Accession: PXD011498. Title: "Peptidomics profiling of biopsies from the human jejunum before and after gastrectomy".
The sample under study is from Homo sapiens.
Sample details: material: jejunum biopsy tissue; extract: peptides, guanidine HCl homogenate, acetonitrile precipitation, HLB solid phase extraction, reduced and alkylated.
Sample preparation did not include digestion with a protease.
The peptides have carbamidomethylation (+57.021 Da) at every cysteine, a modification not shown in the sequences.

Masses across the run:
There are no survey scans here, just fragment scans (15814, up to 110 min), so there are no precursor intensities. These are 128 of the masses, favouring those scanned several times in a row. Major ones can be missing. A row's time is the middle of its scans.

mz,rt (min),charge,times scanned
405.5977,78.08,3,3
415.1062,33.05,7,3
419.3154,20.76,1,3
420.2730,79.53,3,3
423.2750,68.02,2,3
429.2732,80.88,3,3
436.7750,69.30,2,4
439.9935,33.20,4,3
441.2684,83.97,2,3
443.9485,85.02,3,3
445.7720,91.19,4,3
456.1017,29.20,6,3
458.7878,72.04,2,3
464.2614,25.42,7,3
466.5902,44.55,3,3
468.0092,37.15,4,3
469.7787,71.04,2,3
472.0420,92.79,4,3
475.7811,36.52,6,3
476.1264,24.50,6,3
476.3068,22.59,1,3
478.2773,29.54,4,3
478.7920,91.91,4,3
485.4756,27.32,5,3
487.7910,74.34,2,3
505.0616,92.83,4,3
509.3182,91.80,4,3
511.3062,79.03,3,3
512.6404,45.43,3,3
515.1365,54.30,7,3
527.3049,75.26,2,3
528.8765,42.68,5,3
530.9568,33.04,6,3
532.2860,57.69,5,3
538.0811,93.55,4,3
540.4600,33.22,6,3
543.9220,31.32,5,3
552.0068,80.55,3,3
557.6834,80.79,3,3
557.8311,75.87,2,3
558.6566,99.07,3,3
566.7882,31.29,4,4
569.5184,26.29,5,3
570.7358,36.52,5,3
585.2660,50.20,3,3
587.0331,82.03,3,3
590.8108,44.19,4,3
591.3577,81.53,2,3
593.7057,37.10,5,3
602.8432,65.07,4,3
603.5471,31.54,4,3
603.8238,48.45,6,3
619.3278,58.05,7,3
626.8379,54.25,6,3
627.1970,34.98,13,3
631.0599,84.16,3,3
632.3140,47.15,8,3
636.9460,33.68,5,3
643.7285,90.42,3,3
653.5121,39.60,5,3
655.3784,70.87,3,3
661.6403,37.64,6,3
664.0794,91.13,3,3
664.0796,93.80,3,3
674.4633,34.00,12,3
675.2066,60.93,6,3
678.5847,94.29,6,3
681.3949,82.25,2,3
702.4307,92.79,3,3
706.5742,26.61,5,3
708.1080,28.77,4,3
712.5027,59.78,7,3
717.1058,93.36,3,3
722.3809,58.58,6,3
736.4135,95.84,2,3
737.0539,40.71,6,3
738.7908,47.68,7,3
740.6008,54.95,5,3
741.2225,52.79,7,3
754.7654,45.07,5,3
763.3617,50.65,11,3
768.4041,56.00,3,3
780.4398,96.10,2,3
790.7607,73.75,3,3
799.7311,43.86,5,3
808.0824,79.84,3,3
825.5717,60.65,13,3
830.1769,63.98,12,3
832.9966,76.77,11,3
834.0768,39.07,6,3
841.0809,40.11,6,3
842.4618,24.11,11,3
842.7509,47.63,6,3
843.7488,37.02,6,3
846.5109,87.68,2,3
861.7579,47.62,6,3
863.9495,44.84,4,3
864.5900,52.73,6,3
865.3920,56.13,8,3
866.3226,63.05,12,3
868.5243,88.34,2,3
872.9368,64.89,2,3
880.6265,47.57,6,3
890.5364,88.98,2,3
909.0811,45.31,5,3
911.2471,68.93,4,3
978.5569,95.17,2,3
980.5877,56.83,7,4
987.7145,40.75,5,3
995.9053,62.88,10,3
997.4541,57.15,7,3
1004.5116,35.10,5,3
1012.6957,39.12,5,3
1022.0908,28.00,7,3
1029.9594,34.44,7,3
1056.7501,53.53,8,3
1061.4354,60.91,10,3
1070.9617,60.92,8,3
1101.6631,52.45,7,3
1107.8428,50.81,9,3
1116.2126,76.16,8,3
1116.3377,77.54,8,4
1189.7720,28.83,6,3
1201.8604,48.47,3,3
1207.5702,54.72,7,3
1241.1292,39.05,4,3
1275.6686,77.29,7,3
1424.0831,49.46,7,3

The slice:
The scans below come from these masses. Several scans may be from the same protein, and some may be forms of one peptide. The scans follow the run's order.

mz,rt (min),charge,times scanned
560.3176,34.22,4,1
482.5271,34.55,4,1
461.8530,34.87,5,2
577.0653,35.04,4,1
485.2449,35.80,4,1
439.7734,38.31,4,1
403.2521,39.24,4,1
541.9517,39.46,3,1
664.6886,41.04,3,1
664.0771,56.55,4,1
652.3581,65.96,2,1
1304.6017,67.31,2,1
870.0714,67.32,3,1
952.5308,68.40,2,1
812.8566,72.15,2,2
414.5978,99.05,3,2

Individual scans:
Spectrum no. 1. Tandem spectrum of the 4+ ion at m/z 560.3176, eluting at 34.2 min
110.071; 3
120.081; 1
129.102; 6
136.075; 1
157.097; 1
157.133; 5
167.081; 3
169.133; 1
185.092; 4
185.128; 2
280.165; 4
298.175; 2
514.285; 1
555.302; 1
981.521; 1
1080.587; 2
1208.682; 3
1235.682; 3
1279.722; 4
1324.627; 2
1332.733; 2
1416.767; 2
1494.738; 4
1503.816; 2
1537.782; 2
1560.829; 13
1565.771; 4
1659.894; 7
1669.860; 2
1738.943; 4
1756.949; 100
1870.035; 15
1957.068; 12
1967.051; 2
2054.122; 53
Putative peptide: ALPSLPVGSHAKVSSPQPRGPR (confident, 99%)
From: Gastric inhibitory polypeptide (GIP, P09681)
Fragment annotation: immonium H = 110.071 | internal VG-28 = 129.102 | internal VG = 157.097 | a2 = 157.133 | internal PS-18 = 167.081 | internal PS = 185.092 | b2 = 185.128 | internal LPS-18 = 280.165 | internal LPS = 298.175 | y20(4+) = 514.285 | y9 = 981.521 | y10 = 1080.587 | y11 = 1208.682 | y12 = 1279.722 | y13 = 1416.767 | y14 = 1503.816 | y15 = 1560.829 | y16 = 1659.894 | y17-18 = 1738.943 | y17 = 1756.949 | y18 = 1870.035 | y19 = 1957.068 | y20 = 2054.122

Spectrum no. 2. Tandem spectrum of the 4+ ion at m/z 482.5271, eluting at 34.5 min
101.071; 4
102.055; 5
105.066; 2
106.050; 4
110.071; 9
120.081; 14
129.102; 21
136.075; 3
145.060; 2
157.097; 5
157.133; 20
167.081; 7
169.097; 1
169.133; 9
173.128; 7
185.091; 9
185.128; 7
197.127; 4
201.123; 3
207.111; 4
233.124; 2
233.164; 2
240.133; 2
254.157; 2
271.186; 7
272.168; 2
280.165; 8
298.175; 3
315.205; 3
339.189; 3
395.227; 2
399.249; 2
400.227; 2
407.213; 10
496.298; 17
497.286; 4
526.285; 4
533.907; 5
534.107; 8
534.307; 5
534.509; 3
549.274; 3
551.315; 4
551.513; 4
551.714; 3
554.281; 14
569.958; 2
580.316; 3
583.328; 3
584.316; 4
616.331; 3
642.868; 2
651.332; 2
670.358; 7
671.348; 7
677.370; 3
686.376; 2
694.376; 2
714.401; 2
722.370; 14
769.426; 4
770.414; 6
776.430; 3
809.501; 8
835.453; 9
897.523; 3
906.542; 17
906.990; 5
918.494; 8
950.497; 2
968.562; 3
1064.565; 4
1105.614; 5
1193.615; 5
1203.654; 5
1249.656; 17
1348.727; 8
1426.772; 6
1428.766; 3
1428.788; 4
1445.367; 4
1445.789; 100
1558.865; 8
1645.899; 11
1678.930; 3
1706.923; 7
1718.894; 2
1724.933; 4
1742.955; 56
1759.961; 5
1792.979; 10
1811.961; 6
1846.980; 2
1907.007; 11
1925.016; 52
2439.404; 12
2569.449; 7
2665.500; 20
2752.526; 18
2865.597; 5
Relative to scan 1, the neutral mass is about 311.16 Da lighter. Shared peaks include scan 1's b2. Shifted by that mass: that scan's y9 to 670.358 (y6 here), y10 to 769.426 (y7 here), y11 to 897.523 (y8 here), y12 to 968.562 (y9 here), y13 to 1105.614 (y10 here).
Putative peptide: ALPSLPVGSHAKVSSPQPR-(amid) (confident, 99%)
From: Gastric inhibitory polypeptide (GIP, P09681)
Fragment annotation: immonium Q = 101.071 | immonium H = 110.071 | a2 = 157.133 | b2 = 185.128 | y2-17 = 254.157 | y2 = 271.186 | internal LPS-18 = 280.165 | internal LPS = 298.175 | internal PSLP = 395.227 | y3 = 399.249 | y4 = 496.298 | internal PVGSHA = 549.274 | internal PSLPVG = 551.315 | y5 = 583.328 | y12-18(2+) = 616.331 | y6 = 670.358 | y14-18(2+) = 714.401 | y7 = 769.426 | y8 = 897.523 | y9 = 968.562 | y10 = 1105.614 | y12 = 1249.656 | y13 = 1348.727 | y14-17 = 1428.766 | y14 = 1445.789 | y15 = 1558.865 | y16 = 1645.899 | y17-18 = 1724.933 | y17 = 1742.955

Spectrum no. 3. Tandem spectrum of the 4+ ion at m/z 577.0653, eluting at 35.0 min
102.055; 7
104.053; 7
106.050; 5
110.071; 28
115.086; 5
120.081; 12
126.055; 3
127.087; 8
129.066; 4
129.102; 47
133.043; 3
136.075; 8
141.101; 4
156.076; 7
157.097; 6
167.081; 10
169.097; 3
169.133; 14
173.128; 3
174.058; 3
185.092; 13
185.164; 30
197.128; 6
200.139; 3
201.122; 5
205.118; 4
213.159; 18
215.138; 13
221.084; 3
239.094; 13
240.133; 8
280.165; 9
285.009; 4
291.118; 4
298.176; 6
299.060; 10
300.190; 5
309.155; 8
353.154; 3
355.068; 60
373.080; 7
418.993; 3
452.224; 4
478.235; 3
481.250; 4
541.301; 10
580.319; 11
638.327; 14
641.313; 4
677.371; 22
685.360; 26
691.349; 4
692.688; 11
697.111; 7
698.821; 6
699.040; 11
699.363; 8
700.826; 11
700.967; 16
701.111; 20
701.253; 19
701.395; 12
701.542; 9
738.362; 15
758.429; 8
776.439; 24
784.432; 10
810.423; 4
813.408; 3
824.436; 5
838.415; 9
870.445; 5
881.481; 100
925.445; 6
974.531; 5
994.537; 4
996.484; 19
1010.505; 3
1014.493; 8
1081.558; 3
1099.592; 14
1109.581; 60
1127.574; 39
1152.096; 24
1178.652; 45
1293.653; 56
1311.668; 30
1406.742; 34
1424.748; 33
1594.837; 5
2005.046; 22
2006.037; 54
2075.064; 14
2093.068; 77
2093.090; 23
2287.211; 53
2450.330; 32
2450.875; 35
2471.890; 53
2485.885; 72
Putative peptide: EKKEGHFSALPSLPVGSHAKVS (probable, 90%)
From: Gastric inhibitory polypeptide (GIP, P09681)
Fragment annotation: a1 = 102.055 | y1 = 106.050 | immonium H = 110.071 | immonium F = 120.081 | y2 = 205.118 | b2-18 = 240.133 | internal LPS-18 = 280.165 | internal LPS = 298.176 | internal GSHA = 353.154 | internal KEGH = 452.224 | internal PVGSH = 478.235 | y5 = 541.301 | y7 = 685.360 | b6-18 = 691.349 | y8 = 784.432 | b7-18 = 838.415 | y9 = 881.481 | b8-18 = 925.445 | b9-18 = 996.484 | b9 = 1014.493 | a10 = 1099.592 | b10-18 = 1109.581 | b10 = 1127.574 | y12 = 1178.652 | b12-18 = 1293.653 | b12 = 1311.668 | b13-18 = 1406.742 | b13 = 1424.748

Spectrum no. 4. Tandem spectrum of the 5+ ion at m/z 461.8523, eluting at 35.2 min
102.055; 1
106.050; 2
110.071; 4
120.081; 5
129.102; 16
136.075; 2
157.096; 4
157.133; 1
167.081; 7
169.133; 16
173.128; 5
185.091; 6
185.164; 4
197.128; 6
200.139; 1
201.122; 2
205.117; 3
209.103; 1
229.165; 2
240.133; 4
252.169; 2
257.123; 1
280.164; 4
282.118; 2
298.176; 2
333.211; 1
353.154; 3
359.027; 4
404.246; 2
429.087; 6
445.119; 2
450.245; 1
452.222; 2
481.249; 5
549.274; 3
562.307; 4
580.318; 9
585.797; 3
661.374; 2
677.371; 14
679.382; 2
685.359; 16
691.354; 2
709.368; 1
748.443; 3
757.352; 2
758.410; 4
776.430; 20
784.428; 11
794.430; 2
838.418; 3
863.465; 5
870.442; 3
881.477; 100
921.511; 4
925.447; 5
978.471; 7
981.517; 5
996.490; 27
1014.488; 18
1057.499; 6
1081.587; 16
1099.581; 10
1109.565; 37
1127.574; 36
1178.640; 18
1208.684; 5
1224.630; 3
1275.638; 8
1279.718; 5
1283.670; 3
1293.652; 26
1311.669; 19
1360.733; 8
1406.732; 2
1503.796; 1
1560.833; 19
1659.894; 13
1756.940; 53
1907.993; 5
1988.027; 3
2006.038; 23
Same neutral mass as scan 3, at another charge and at about the same time. Shared peaks include that scan's b10, b12, y1, y2, y7, y8, y9 and y12.
Putative peptide: EKKEGHFSALPSLPVGSHAKVS (confident, 99%)
From: Gastric inhibitory polypeptide (GIP, P09681)
Fragment annotation: a1 = 102.055 | y1 = 106.050 | immonium H = 110.071 | immonium F = 120.081 | internal VG-28 = 129.102 | internal VG = 157.096 | internal PS-18 = 167.081 | internal PV-28 = 169.133 | internal SL-28 = 173.128 | internal PS = 185.091 | internal PV = 197.128 | internal AK = 200.139 | internal SL = 201.122 | y2 = 205.117 | internal HA = 209.103 | b2-18 = 240.133 | internal LPS-18 = 280.164 | internal GSH = 282.118 | internal LPS = 298.176 | y3 = 333.211 | internal GSHA = 353.154 | y4 = 404.246 | internal KEGH = 452.222 | internal PVGSHA = 549.274 | y7 = 685.359 | b6-18 = 691.354 | b6 = 709.368 | y8 = 784.428 | b7-18 = 838.418 | y9-18 = 863.465 | y9 = 881.477 | b8-18 = 925.447 | b9-18 = 996.490 | b9 = 1014.488 | y11 = 1081.587 | a10 = 1099.581 | b10-18 = 1109.565 | b10 = 1127.574 | y12 = 1178.640 | b11 = 1224.630 | a12 = 1283.670 | b12-18 = 1293.652 | b12 = 1311.669 | b13-18 = 1406.732 | b14-18 = 1503.796 | b16-18 = 1659.894

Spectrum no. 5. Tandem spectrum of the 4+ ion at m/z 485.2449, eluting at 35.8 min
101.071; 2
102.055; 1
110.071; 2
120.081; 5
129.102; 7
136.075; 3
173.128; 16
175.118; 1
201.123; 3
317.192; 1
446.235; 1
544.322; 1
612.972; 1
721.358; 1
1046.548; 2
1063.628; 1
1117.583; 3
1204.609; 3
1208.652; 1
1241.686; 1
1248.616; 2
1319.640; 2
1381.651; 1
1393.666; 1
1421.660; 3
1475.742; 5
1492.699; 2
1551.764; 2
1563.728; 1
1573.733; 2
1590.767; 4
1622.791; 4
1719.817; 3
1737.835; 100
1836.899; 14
Putative peptide: TVFDRDNNRVGFAEAAR (confident, 99%)
From: Cathepsin D (CTSD, P07339)
Fragment annotation: immonium E = 102.055 | immonium F = 120.081 | a2 = 173.128 | y1 = 175.118 | b2 = 201.123 | y3 = 317.192 | y4 = 446.235 | y16(3+) = 612.972 | y7 = 721.358 | y11 = 1204.609 | y12 = 1319.640 | y13 = 1475.742 | y14-17 = 1573.733 | y14 = 1590.767 | y15-18 = 1719.817 | y15 = 1737.835 | y16 = 1836.899

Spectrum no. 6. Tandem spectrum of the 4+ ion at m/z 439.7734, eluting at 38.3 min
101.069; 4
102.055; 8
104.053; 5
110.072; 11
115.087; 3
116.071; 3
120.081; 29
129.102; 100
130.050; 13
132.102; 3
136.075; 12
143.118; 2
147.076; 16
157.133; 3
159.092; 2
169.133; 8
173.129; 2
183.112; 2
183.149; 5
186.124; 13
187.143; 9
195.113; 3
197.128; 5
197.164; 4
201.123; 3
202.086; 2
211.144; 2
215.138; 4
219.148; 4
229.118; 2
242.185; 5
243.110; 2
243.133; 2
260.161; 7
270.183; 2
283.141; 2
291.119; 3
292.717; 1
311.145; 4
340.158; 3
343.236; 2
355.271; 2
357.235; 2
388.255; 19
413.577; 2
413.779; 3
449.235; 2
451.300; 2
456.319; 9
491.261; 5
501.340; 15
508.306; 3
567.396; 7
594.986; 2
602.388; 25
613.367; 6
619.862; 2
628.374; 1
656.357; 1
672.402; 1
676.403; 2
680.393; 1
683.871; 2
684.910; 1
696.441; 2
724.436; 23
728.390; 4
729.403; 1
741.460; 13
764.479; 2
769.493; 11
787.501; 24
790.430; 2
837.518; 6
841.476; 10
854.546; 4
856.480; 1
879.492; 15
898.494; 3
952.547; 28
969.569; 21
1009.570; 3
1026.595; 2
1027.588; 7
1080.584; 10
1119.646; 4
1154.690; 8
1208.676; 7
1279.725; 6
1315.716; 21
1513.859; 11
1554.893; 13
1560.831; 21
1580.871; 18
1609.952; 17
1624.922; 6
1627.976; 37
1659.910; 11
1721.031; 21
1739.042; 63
Putative peptide: KIRTIELDGKTIKLQ (confident, 99%)
From: Ras-related protein Rab-1A (RAB1A, P62820) (or a close relative)
Fragment annotation: immonium E = 102.055 | y1-17 = 130.050 | y1 = 147.076 | b2 = 242.185 | y2-17 = 243.133 | y2 = 260.161 | internal KTI = 343.236 | internal IKL = 355.271 | y6-17(2+) = 357.235 | y3 = 388.255 | internal TIKL = 456.319 | y4 = 501.340 | y9(2+) = 508.306 | y5 = 602.388 | b11-17(2+) = 619.862 | b11(2+) = 628.374 | b12-17(2+) = 676.403 | b12(2+) = 684.910 | b6-17 = 724.436 | b6 = 741.460 | y7-18 = 769.493 | y7 = 787.501 | b7-17 = 837.518 | b7 = 854.546 | b8-17 = 952.547 | b8 = 969.569 | b9-17 = 1009.570 | b9 = 1026.595 | b10 = 1154.690 | y14-18 = 1609.952 | y14 = 1627.976

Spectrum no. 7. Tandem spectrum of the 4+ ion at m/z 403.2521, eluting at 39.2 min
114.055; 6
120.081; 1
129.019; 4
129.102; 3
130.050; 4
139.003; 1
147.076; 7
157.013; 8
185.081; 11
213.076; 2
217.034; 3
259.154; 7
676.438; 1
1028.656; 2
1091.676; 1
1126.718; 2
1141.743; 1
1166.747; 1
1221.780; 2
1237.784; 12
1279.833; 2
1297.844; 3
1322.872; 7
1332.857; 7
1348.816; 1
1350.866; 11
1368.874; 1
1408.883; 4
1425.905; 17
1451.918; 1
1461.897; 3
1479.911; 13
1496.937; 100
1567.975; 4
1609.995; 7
Putative peptide: (ac)-AAQRLGKRVLSKLQ (probable, 90%)
From: Protein phosphatase 1 regulatory subunit 14A (PPP1R14A, Q96A00)
Fragment annotation: b1 = 114.055 | y1-17 = 130.050 | y1 = 147.076 | y9 = 1028.656 | y10 = 1141.743 | y11-18 = 1279.833 | y11 = 1297.844 | y12-17 = 1408.883 | y12 = 1425.905 | y13-17 = 1479.911 | y13 = 1496.937 | precursor = 1609.995

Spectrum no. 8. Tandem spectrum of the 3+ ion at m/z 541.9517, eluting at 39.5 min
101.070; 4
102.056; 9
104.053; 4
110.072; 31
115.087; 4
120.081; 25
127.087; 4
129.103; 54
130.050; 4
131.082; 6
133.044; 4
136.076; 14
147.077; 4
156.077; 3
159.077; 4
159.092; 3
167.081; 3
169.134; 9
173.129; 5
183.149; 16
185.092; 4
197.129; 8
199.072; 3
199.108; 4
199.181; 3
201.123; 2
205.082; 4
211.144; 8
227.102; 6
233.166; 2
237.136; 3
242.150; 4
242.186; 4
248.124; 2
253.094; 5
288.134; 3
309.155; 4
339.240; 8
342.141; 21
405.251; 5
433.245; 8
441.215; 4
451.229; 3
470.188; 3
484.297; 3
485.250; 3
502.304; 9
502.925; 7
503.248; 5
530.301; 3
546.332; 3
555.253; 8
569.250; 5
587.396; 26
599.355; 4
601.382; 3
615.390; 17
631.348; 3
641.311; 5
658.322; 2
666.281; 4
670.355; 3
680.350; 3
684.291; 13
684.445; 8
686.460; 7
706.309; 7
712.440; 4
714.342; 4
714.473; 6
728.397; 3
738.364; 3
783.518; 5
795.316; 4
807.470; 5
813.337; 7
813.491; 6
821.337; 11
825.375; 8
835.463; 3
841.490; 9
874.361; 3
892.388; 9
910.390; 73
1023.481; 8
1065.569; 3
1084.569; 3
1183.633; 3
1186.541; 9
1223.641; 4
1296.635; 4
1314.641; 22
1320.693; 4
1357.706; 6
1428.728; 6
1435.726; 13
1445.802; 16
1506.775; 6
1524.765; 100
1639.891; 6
Putative peptide: VPIKYLPEENVHDA (confident, 99%)
From: Meprin A subunit alpha (MEP1A, Q16819)
Fragment annotation: immonium E = 102.056 | immonium H = 110.072 | immonium Y = 136.076 | a2 = 169.134 | b2 = 197.129 | internal PE-28 = 199.108 | y2 = 205.082 | b4-17(2+) = 211.144 | internal PE = 227.102 | internal VH = 237.136 | internal IK = 242.186 | internal HD = 253.094 | internal PIK = 339.240 | y3 = 342.141 | internal IKY = 405.251 | y4 = 441.215 | internal PEEN = 470.188 | internal PIKY = 502.304 | internal YLPE = 503.248 | y5 = 555.253 | b5 = 601.382 | internal PIKYL = 615.390 | y6-18 = 666.281 | y6 = 684.291 | internal PIKYLP = 712.440 | y7-18 = 795.316 | y7 = 813.337 | y8-18 = 892.388 | y8 = 910.390 | y9 = 1023.481 | b10 = 1183.633 | y10 = 1186.541 | y11-18 = 1296.635 | y11 = 1314.641 | y13-18 = 1506.775 | y13 = 1524.765

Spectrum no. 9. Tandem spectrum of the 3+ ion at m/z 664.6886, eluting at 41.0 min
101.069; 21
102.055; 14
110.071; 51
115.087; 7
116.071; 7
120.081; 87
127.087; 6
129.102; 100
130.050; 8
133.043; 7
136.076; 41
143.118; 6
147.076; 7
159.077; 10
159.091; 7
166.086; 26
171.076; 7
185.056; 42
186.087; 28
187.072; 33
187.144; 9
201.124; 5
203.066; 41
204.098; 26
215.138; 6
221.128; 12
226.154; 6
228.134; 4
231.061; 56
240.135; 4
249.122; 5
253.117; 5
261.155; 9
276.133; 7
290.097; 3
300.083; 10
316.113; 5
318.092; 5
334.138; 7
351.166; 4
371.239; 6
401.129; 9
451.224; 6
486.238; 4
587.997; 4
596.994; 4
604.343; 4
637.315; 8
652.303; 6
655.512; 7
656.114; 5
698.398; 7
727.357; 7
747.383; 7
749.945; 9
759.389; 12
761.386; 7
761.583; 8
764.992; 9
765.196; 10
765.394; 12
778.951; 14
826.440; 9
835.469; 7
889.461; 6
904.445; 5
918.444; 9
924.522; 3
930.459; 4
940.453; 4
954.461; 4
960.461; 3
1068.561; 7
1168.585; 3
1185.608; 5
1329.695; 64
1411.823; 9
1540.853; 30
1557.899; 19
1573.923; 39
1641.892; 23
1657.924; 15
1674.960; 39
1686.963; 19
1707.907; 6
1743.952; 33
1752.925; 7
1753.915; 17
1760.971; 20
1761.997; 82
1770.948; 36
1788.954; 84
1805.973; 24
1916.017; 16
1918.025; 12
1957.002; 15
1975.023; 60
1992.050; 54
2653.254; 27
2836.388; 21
Putative peptide: DDSTGNVRKLVKVQTFQG (probable, 90%)
From: Meprin A subunit alpha (MEP1A, Q16819)
Fragment annotation: immonium F = 120.081 | internal TG = 159.077 | y2-18 = 186.087 | y2-17 = 187.072 | a2 = 203.066 | y2 = 204.098 | internal TF-28 = 221.128 | internal VQ = 228.134 | b2 = 231.061 | internal TF = 249.122 | internal FQ = 276.133 | a3 = 290.097 | b3-18 = 300.083 | b3 = 318.092 | y3-17 = 334.138 | y3 = 351.166 | b4-18 = 401.129 | y13-18(2+) = 749.945 | y14-17(2+) = 778.951 | b11-17 = 1168.585 | b14 = 1540.853 | y14 = 1573.923 | b15 = 1641.892 | y15-17 = 1657.924 | y15 = 1674.960 | a16 = 1760.971 | y16 = 1761.997 | b16-18 = 1770.948 | b16 = 1788.954 | precursor = 1992.050

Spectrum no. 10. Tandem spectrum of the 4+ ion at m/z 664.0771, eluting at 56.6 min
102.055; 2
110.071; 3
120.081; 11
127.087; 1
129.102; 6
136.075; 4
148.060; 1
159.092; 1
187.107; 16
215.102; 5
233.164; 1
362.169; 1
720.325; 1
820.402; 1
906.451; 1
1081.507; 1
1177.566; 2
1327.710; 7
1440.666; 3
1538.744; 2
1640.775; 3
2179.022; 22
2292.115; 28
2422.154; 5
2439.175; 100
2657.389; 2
Putative peptide: DVFIGRYYTVFDRDNNRVGFAE (probable, 90%)
From: Cathepsin D (CTSD, P07339)
Fragment annotation: immonium E = 102.055 | immonium F = 120.081 | immonium Y = 136.075 | y1 = 148.060 | a2 = 187.107 | b2 = 215.102 | b3 = 362.169 | y12(2+) = 720.325 | y14(2+) = 820.402 | y8 = 906.451 | y18-17(2+) = 1081.507 | y10 = 1177.566 | y13 = 1538.744 | y18 = 2179.022 | y19 = 2292.115 | y20-17 = 2422.154 | y20 = 2439.175

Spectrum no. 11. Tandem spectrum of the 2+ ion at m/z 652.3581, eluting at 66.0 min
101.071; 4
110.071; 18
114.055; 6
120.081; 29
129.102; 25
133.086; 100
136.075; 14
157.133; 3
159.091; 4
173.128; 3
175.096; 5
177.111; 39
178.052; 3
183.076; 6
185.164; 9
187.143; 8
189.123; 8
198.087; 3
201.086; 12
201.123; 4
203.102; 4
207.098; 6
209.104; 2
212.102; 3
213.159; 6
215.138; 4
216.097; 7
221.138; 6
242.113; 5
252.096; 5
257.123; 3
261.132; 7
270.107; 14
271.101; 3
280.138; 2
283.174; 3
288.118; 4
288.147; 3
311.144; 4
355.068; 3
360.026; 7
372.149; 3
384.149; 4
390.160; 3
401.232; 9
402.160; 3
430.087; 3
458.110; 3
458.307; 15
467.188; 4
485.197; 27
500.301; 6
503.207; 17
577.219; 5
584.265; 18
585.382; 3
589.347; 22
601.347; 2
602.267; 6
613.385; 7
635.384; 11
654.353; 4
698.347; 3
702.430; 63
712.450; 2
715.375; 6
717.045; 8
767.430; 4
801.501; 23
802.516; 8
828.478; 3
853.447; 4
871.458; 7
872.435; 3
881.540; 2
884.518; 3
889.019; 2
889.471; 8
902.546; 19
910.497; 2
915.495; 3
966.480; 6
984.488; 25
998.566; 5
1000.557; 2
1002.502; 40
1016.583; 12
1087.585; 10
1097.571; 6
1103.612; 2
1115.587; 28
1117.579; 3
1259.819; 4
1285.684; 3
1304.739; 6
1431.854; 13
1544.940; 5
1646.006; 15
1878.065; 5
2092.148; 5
Putative peptide: (ac)-ASSNTVLMRLVA (confident, 99%)
From: 3'(2'),5'-bisphosphate nucleotidase 1 (BPNT1, O95861)
Fragment annotation: b1 = 114.055 | internal TV-28 = 173.128 | b2-18 = 183.076 | internal VL-28 = 185.164 | y2 = 189.123 | internal NT-18 = 198.087 | b2 = 201.086 | internal TV = 201.123 | internal VL = 213.159 | internal NT = 216.097 | b3-18 = 270.107 | b3 = 288.118 | internal MR = 288.147 | b4-18 = 384.149 | internal SSNT = 390.160 | internal LMR = 401.232 | b4 = 402.160 | y4 = 458.307 | b5-18 = 485.197 | internal VLMR = 500.301 | b5 = 503.207 | b6-18 = 584.265 | y5 = 589.347 | y6 = 702.430 | y7 = 801.501 | y8 = 902.546 | b9-18 = 984.488 | b9 = 1002.502 | y9 = 1016.583 | a10 = 1087.585 | b10-18 = 1097.571 | y10 = 1103.612 | b10 = 1115.587

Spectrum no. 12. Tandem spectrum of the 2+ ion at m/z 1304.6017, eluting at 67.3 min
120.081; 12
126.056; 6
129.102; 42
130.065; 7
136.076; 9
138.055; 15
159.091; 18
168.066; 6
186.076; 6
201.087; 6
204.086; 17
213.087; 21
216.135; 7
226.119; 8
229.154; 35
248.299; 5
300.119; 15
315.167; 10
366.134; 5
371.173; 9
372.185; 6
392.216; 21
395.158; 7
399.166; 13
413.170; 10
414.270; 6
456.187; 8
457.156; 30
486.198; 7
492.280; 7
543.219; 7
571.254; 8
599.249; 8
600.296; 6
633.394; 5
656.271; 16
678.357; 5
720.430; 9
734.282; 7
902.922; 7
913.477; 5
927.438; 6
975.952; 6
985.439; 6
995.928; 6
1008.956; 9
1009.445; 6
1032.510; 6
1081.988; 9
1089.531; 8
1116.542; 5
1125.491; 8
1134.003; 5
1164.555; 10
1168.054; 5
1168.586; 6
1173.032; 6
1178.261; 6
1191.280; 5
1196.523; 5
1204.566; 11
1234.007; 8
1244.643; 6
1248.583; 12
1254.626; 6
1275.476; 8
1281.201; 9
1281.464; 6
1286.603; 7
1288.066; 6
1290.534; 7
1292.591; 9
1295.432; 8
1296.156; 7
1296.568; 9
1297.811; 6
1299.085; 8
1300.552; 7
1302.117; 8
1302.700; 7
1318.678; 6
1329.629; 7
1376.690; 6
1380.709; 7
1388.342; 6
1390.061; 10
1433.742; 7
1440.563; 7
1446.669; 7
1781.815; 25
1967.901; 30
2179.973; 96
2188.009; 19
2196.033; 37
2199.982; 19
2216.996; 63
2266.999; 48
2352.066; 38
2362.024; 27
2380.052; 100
Putative peptide: (ac)-ASPDWGYDDKNGPEQWSKLYPI (probable, 90%)
From: Carbonic anhydrase 1 (CA1, P00915)
Fragment annotation: immonium Y = 136.076 | immonium W = 159.091 | b2 = 201.087 | y2 = 229.154 | internal SPD = 300.119 | y3 = 392.216 | b4-18 = 395.158 | internal PDW = 399.166 | b4 = 413.170 | internal PDWG = 456.187 | internal SPDW = 486.198 | internal SKLY = 492.280 | a5 = 571.254 | b5 = 599.249 | y5 = 633.394 | b6 = 656.271 | y6 = 720.430 | internal PDWGYD = 734.282 | y18-18(2+) = 1089.531 | y20(2+) = 1204.566 | y18 = 2196.033 | b19-17 = 2199.982 | b19 = 2216.996 | a20 = 2352.066 | b20-18 = 2362.024 | b20 = 2380.052

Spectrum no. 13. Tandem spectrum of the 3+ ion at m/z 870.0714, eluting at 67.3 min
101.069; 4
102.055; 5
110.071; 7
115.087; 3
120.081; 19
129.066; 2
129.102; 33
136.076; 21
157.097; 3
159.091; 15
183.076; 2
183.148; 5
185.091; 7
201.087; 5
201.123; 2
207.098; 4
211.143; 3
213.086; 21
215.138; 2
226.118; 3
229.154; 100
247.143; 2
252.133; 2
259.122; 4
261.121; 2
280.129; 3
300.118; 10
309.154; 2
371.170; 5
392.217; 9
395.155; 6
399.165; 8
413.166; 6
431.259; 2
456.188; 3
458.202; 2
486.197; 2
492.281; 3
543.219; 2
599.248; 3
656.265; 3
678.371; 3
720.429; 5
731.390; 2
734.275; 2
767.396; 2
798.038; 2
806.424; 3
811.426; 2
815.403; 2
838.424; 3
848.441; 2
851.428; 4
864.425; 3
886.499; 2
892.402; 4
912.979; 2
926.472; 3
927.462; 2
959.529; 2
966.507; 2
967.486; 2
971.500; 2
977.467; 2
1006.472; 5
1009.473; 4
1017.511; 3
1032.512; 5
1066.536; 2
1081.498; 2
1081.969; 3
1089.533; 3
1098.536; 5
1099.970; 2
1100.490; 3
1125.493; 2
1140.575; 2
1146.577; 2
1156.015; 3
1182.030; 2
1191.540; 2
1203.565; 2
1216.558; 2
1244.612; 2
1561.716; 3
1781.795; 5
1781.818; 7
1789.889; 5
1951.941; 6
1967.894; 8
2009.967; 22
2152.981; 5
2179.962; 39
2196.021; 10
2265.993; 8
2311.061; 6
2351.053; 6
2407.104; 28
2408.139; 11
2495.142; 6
Same neutral mass as scan 12, in a different charge state and at about the same time. Shared peaks include scan 12's b2, b4, b5, b6, y2, y3, y6 and y18.
Putative peptide: (ac)-ASPDWGYDDKNGPEQWSKLYPI (probable, 90%)
From: Carbonic anhydrase 1 (CA1, P00915)
Fragment annotation: immonium Q = 101.069 | immonium E = 102.055 | immonium Y = 136.076 | internal SP-28 = 157.097 | immonium W = 159.091 | b2-18 = 183.076 | internal SP = 185.091 | b2 = 201.087 | y2-18 = 211.143 | internal PD = 213.086 | y2 = 229.154 | internal YP = 261.121 | b3-18 = 280.129 | internal SPD = 300.118 | y3 = 392.217 | b4-18 = 395.155 | internal PDW = 399.165 | b4 = 413.166 | internal PDWG = 456.188 | internal SPDW = 486.197 | internal SKLY = 492.281 | b5 = 599.248 | b6 = 656.265 | y6 = 720.429 | internal PDWGYD = 734.275 | y18-18(2+) = 1089.533 | y18(2+) = 1098.536 | b19-17(2+) = 1100.490 | y9-17 = 1146.577 | b20-17(2+) = 1182.030 | y15 = 1789.889 | y17 = 2009.967 | y18 = 2196.021 | y19 = 2311.061 | y20 = 2408.139 | y21 = 2495.142

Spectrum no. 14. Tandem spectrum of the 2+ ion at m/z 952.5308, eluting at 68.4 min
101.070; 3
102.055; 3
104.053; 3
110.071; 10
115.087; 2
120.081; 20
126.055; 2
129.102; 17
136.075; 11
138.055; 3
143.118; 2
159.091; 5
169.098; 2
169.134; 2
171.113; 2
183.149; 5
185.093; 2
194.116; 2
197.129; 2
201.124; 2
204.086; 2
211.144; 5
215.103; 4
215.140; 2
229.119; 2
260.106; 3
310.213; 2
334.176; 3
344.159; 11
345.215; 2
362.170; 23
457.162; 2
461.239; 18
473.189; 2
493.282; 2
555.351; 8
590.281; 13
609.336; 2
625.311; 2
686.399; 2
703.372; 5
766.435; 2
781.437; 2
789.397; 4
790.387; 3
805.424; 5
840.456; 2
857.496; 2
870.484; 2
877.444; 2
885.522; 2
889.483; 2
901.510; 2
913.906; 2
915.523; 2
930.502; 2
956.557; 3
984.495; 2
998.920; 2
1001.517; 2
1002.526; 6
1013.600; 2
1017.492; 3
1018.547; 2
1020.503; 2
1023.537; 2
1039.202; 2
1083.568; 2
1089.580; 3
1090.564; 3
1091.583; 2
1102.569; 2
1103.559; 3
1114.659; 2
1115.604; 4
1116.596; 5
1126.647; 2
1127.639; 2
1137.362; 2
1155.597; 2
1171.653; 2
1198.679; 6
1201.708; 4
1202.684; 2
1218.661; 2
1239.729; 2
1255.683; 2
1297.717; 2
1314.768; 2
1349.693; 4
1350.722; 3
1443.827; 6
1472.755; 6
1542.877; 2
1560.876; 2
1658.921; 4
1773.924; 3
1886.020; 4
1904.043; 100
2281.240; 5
Putative peptide: (ac)-ATFVELSTKAKMPIVGLG (confident, 99%)
From: Aldo-keto reductase family 1 member B10 (AKR1B10, O60218) (or a close relative)
Fragment annotation: immonium E = 102.055 | immonium M = 104.053 | immonium F = 120.081 | y2-18 = 171.113 | b2 = 215.103 | internal PIV = 310.213 | a3 = 334.176 | b3-18 = 344.159 | y4 = 345.215 | b3 = 362.170 | b4 = 461.239 | y6 = 555.351 | b5 = 590.281 | y7 = 686.399 | b6 = 703.372 | b7 = 790.387 | y9 = 885.522 | b9-18 = 1001.517 | b9-17 = 1002.526 | y10 = 1013.600 | b10 = 1090.564 | y11 = 1114.659 | y12 = 1201.708 | b11 = 1218.661 | y13 = 1314.768 | b12 = 1349.693 | y14 = 1443.827 | y15 = 1542.877 | b15 = 1658.921 | precursor = 1904.043

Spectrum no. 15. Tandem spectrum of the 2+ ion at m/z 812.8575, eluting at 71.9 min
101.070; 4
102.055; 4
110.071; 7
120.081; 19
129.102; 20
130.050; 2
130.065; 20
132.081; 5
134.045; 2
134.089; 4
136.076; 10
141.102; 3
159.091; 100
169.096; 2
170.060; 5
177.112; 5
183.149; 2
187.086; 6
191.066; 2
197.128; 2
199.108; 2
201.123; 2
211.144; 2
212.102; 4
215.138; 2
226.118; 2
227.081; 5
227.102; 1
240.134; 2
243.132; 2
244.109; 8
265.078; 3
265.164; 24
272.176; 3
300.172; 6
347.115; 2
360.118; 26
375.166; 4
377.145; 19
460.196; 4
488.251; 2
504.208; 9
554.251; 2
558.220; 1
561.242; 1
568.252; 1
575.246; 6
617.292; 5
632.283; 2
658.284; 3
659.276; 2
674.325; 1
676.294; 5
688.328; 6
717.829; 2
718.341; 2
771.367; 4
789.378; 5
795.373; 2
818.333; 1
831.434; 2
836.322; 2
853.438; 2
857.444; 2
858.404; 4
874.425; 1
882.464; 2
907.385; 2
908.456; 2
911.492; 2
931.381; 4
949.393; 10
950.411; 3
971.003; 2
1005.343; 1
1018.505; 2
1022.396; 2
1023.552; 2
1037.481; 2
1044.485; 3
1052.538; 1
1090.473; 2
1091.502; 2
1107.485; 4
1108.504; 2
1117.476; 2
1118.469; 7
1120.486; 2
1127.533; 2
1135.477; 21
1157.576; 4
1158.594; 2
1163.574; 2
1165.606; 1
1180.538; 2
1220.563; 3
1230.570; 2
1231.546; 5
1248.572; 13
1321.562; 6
Putative peptide: LPNYEATCWLWGD (confident, 98%)
From: IgGFc-binding protein (FCGBP, Q9Y6R7)
Fragment annotation: immonium E = 102.055 | y1 = 134.045 | immonium Y = 136.076 | immonium W = 159.091 | a2 = 183.149 | y2 = 191.066 | b2 = 211.144 | internal PN = 212.102 | internal WG = 244.109 | internal WL-28 = 272.176 | internal WL = 300.172 | internal CW = 347.115 | internal PNY = 375.166 | y3 = 377.145 | b4 = 488.251 | internal PNYE = 504.208 | internal PNYEA = 575.246 | b5 = 617.292 | internal PNYEAT = 676.294 | b6 = 688.328 | b7-18 = 771.367 | b7 = 789.378 | y6-18 = 818.333 | a9 = 1107.485 | b9-18 = 1117.476 | b9-17 = 1118.469 | b9 = 1135.477 | b10-18 = 1230.570 | b10-17 = 1231.546 | b10 = 1248.572

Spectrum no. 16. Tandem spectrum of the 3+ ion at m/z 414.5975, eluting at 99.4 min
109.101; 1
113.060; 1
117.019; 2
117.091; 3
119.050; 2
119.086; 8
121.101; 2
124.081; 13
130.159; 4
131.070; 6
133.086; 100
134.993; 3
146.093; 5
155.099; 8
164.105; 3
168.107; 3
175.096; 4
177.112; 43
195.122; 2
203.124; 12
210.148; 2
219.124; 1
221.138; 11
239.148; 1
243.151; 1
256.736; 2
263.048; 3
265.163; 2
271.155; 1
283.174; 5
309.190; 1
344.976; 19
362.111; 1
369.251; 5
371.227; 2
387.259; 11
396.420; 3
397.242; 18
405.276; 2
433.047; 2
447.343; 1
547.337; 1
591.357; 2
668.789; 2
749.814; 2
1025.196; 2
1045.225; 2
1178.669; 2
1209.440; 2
Putative peptide: no confident match

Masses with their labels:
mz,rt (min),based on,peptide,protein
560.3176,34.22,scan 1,ALPSLPVGSHAKVSSPQPRGPR,GIP
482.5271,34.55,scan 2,ALPSLPVGSHAKVSSPQPR-(amid),GIP
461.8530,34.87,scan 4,EKKEGHFSALPSLPVGSHAKVS,GIP
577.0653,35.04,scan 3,EKKEGHFSALPSLPVGSHAKVS,GIP
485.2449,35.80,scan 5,TVFDRDNNRVGFAEAAR,CTSD
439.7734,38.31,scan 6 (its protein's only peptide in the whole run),KIRTIELDGKTIKLQ,RAB1A (or a close relative) (rests on one peptide)
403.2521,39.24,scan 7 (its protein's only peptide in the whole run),(ac)-AAQRLGKRVLSKLQ,PPP1R14A (rests on one peptide)
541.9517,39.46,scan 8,VPIKYLPEENVHDA,MEP1A
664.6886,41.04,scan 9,DDSTGNVRKLVKVQTFQG,MEP1A
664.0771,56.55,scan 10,DVFIGRYYTVFDRDNNRVGFAE,CTSD
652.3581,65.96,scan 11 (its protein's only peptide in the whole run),(ac)-ASSNTVLMRLVA,BPNT1 (rests on one peptide)
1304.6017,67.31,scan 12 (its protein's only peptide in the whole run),(ac)-ASPDWGYDDKNGPEQWSKLYPI,CA1 (rests on one peptide)
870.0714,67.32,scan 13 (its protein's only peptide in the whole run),(ac)-ASPDWGYDDKNGPEQWSKLYPI,CA1 (rests on one peptide)
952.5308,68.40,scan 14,(ac)-ATFVELSTKAKMPIVGLG,AKR1B10 (or a close relative)
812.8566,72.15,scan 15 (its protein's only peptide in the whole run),LPNYEATCWLWGD,FCGBP (rests on one peptide)
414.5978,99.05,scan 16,no label,-

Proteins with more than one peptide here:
- Scans 1, 2, 3 and 4: 3 peptides of Gastric inhibitory polypeptide (GIP, P09681). These scans cover residues 22-51 of its 153 residues.
- Scans 5 and 10: 2 peptides of Cathepsin D (CTSD, P07339). These scans cover residues 387-411 of its 412 residues.
- Scans 8 and 9: 2 peptides of Meprin A subunit alpha (MEP1A, Q16819). These scans cover residues 22-35 and 365-382 of its 746 residues.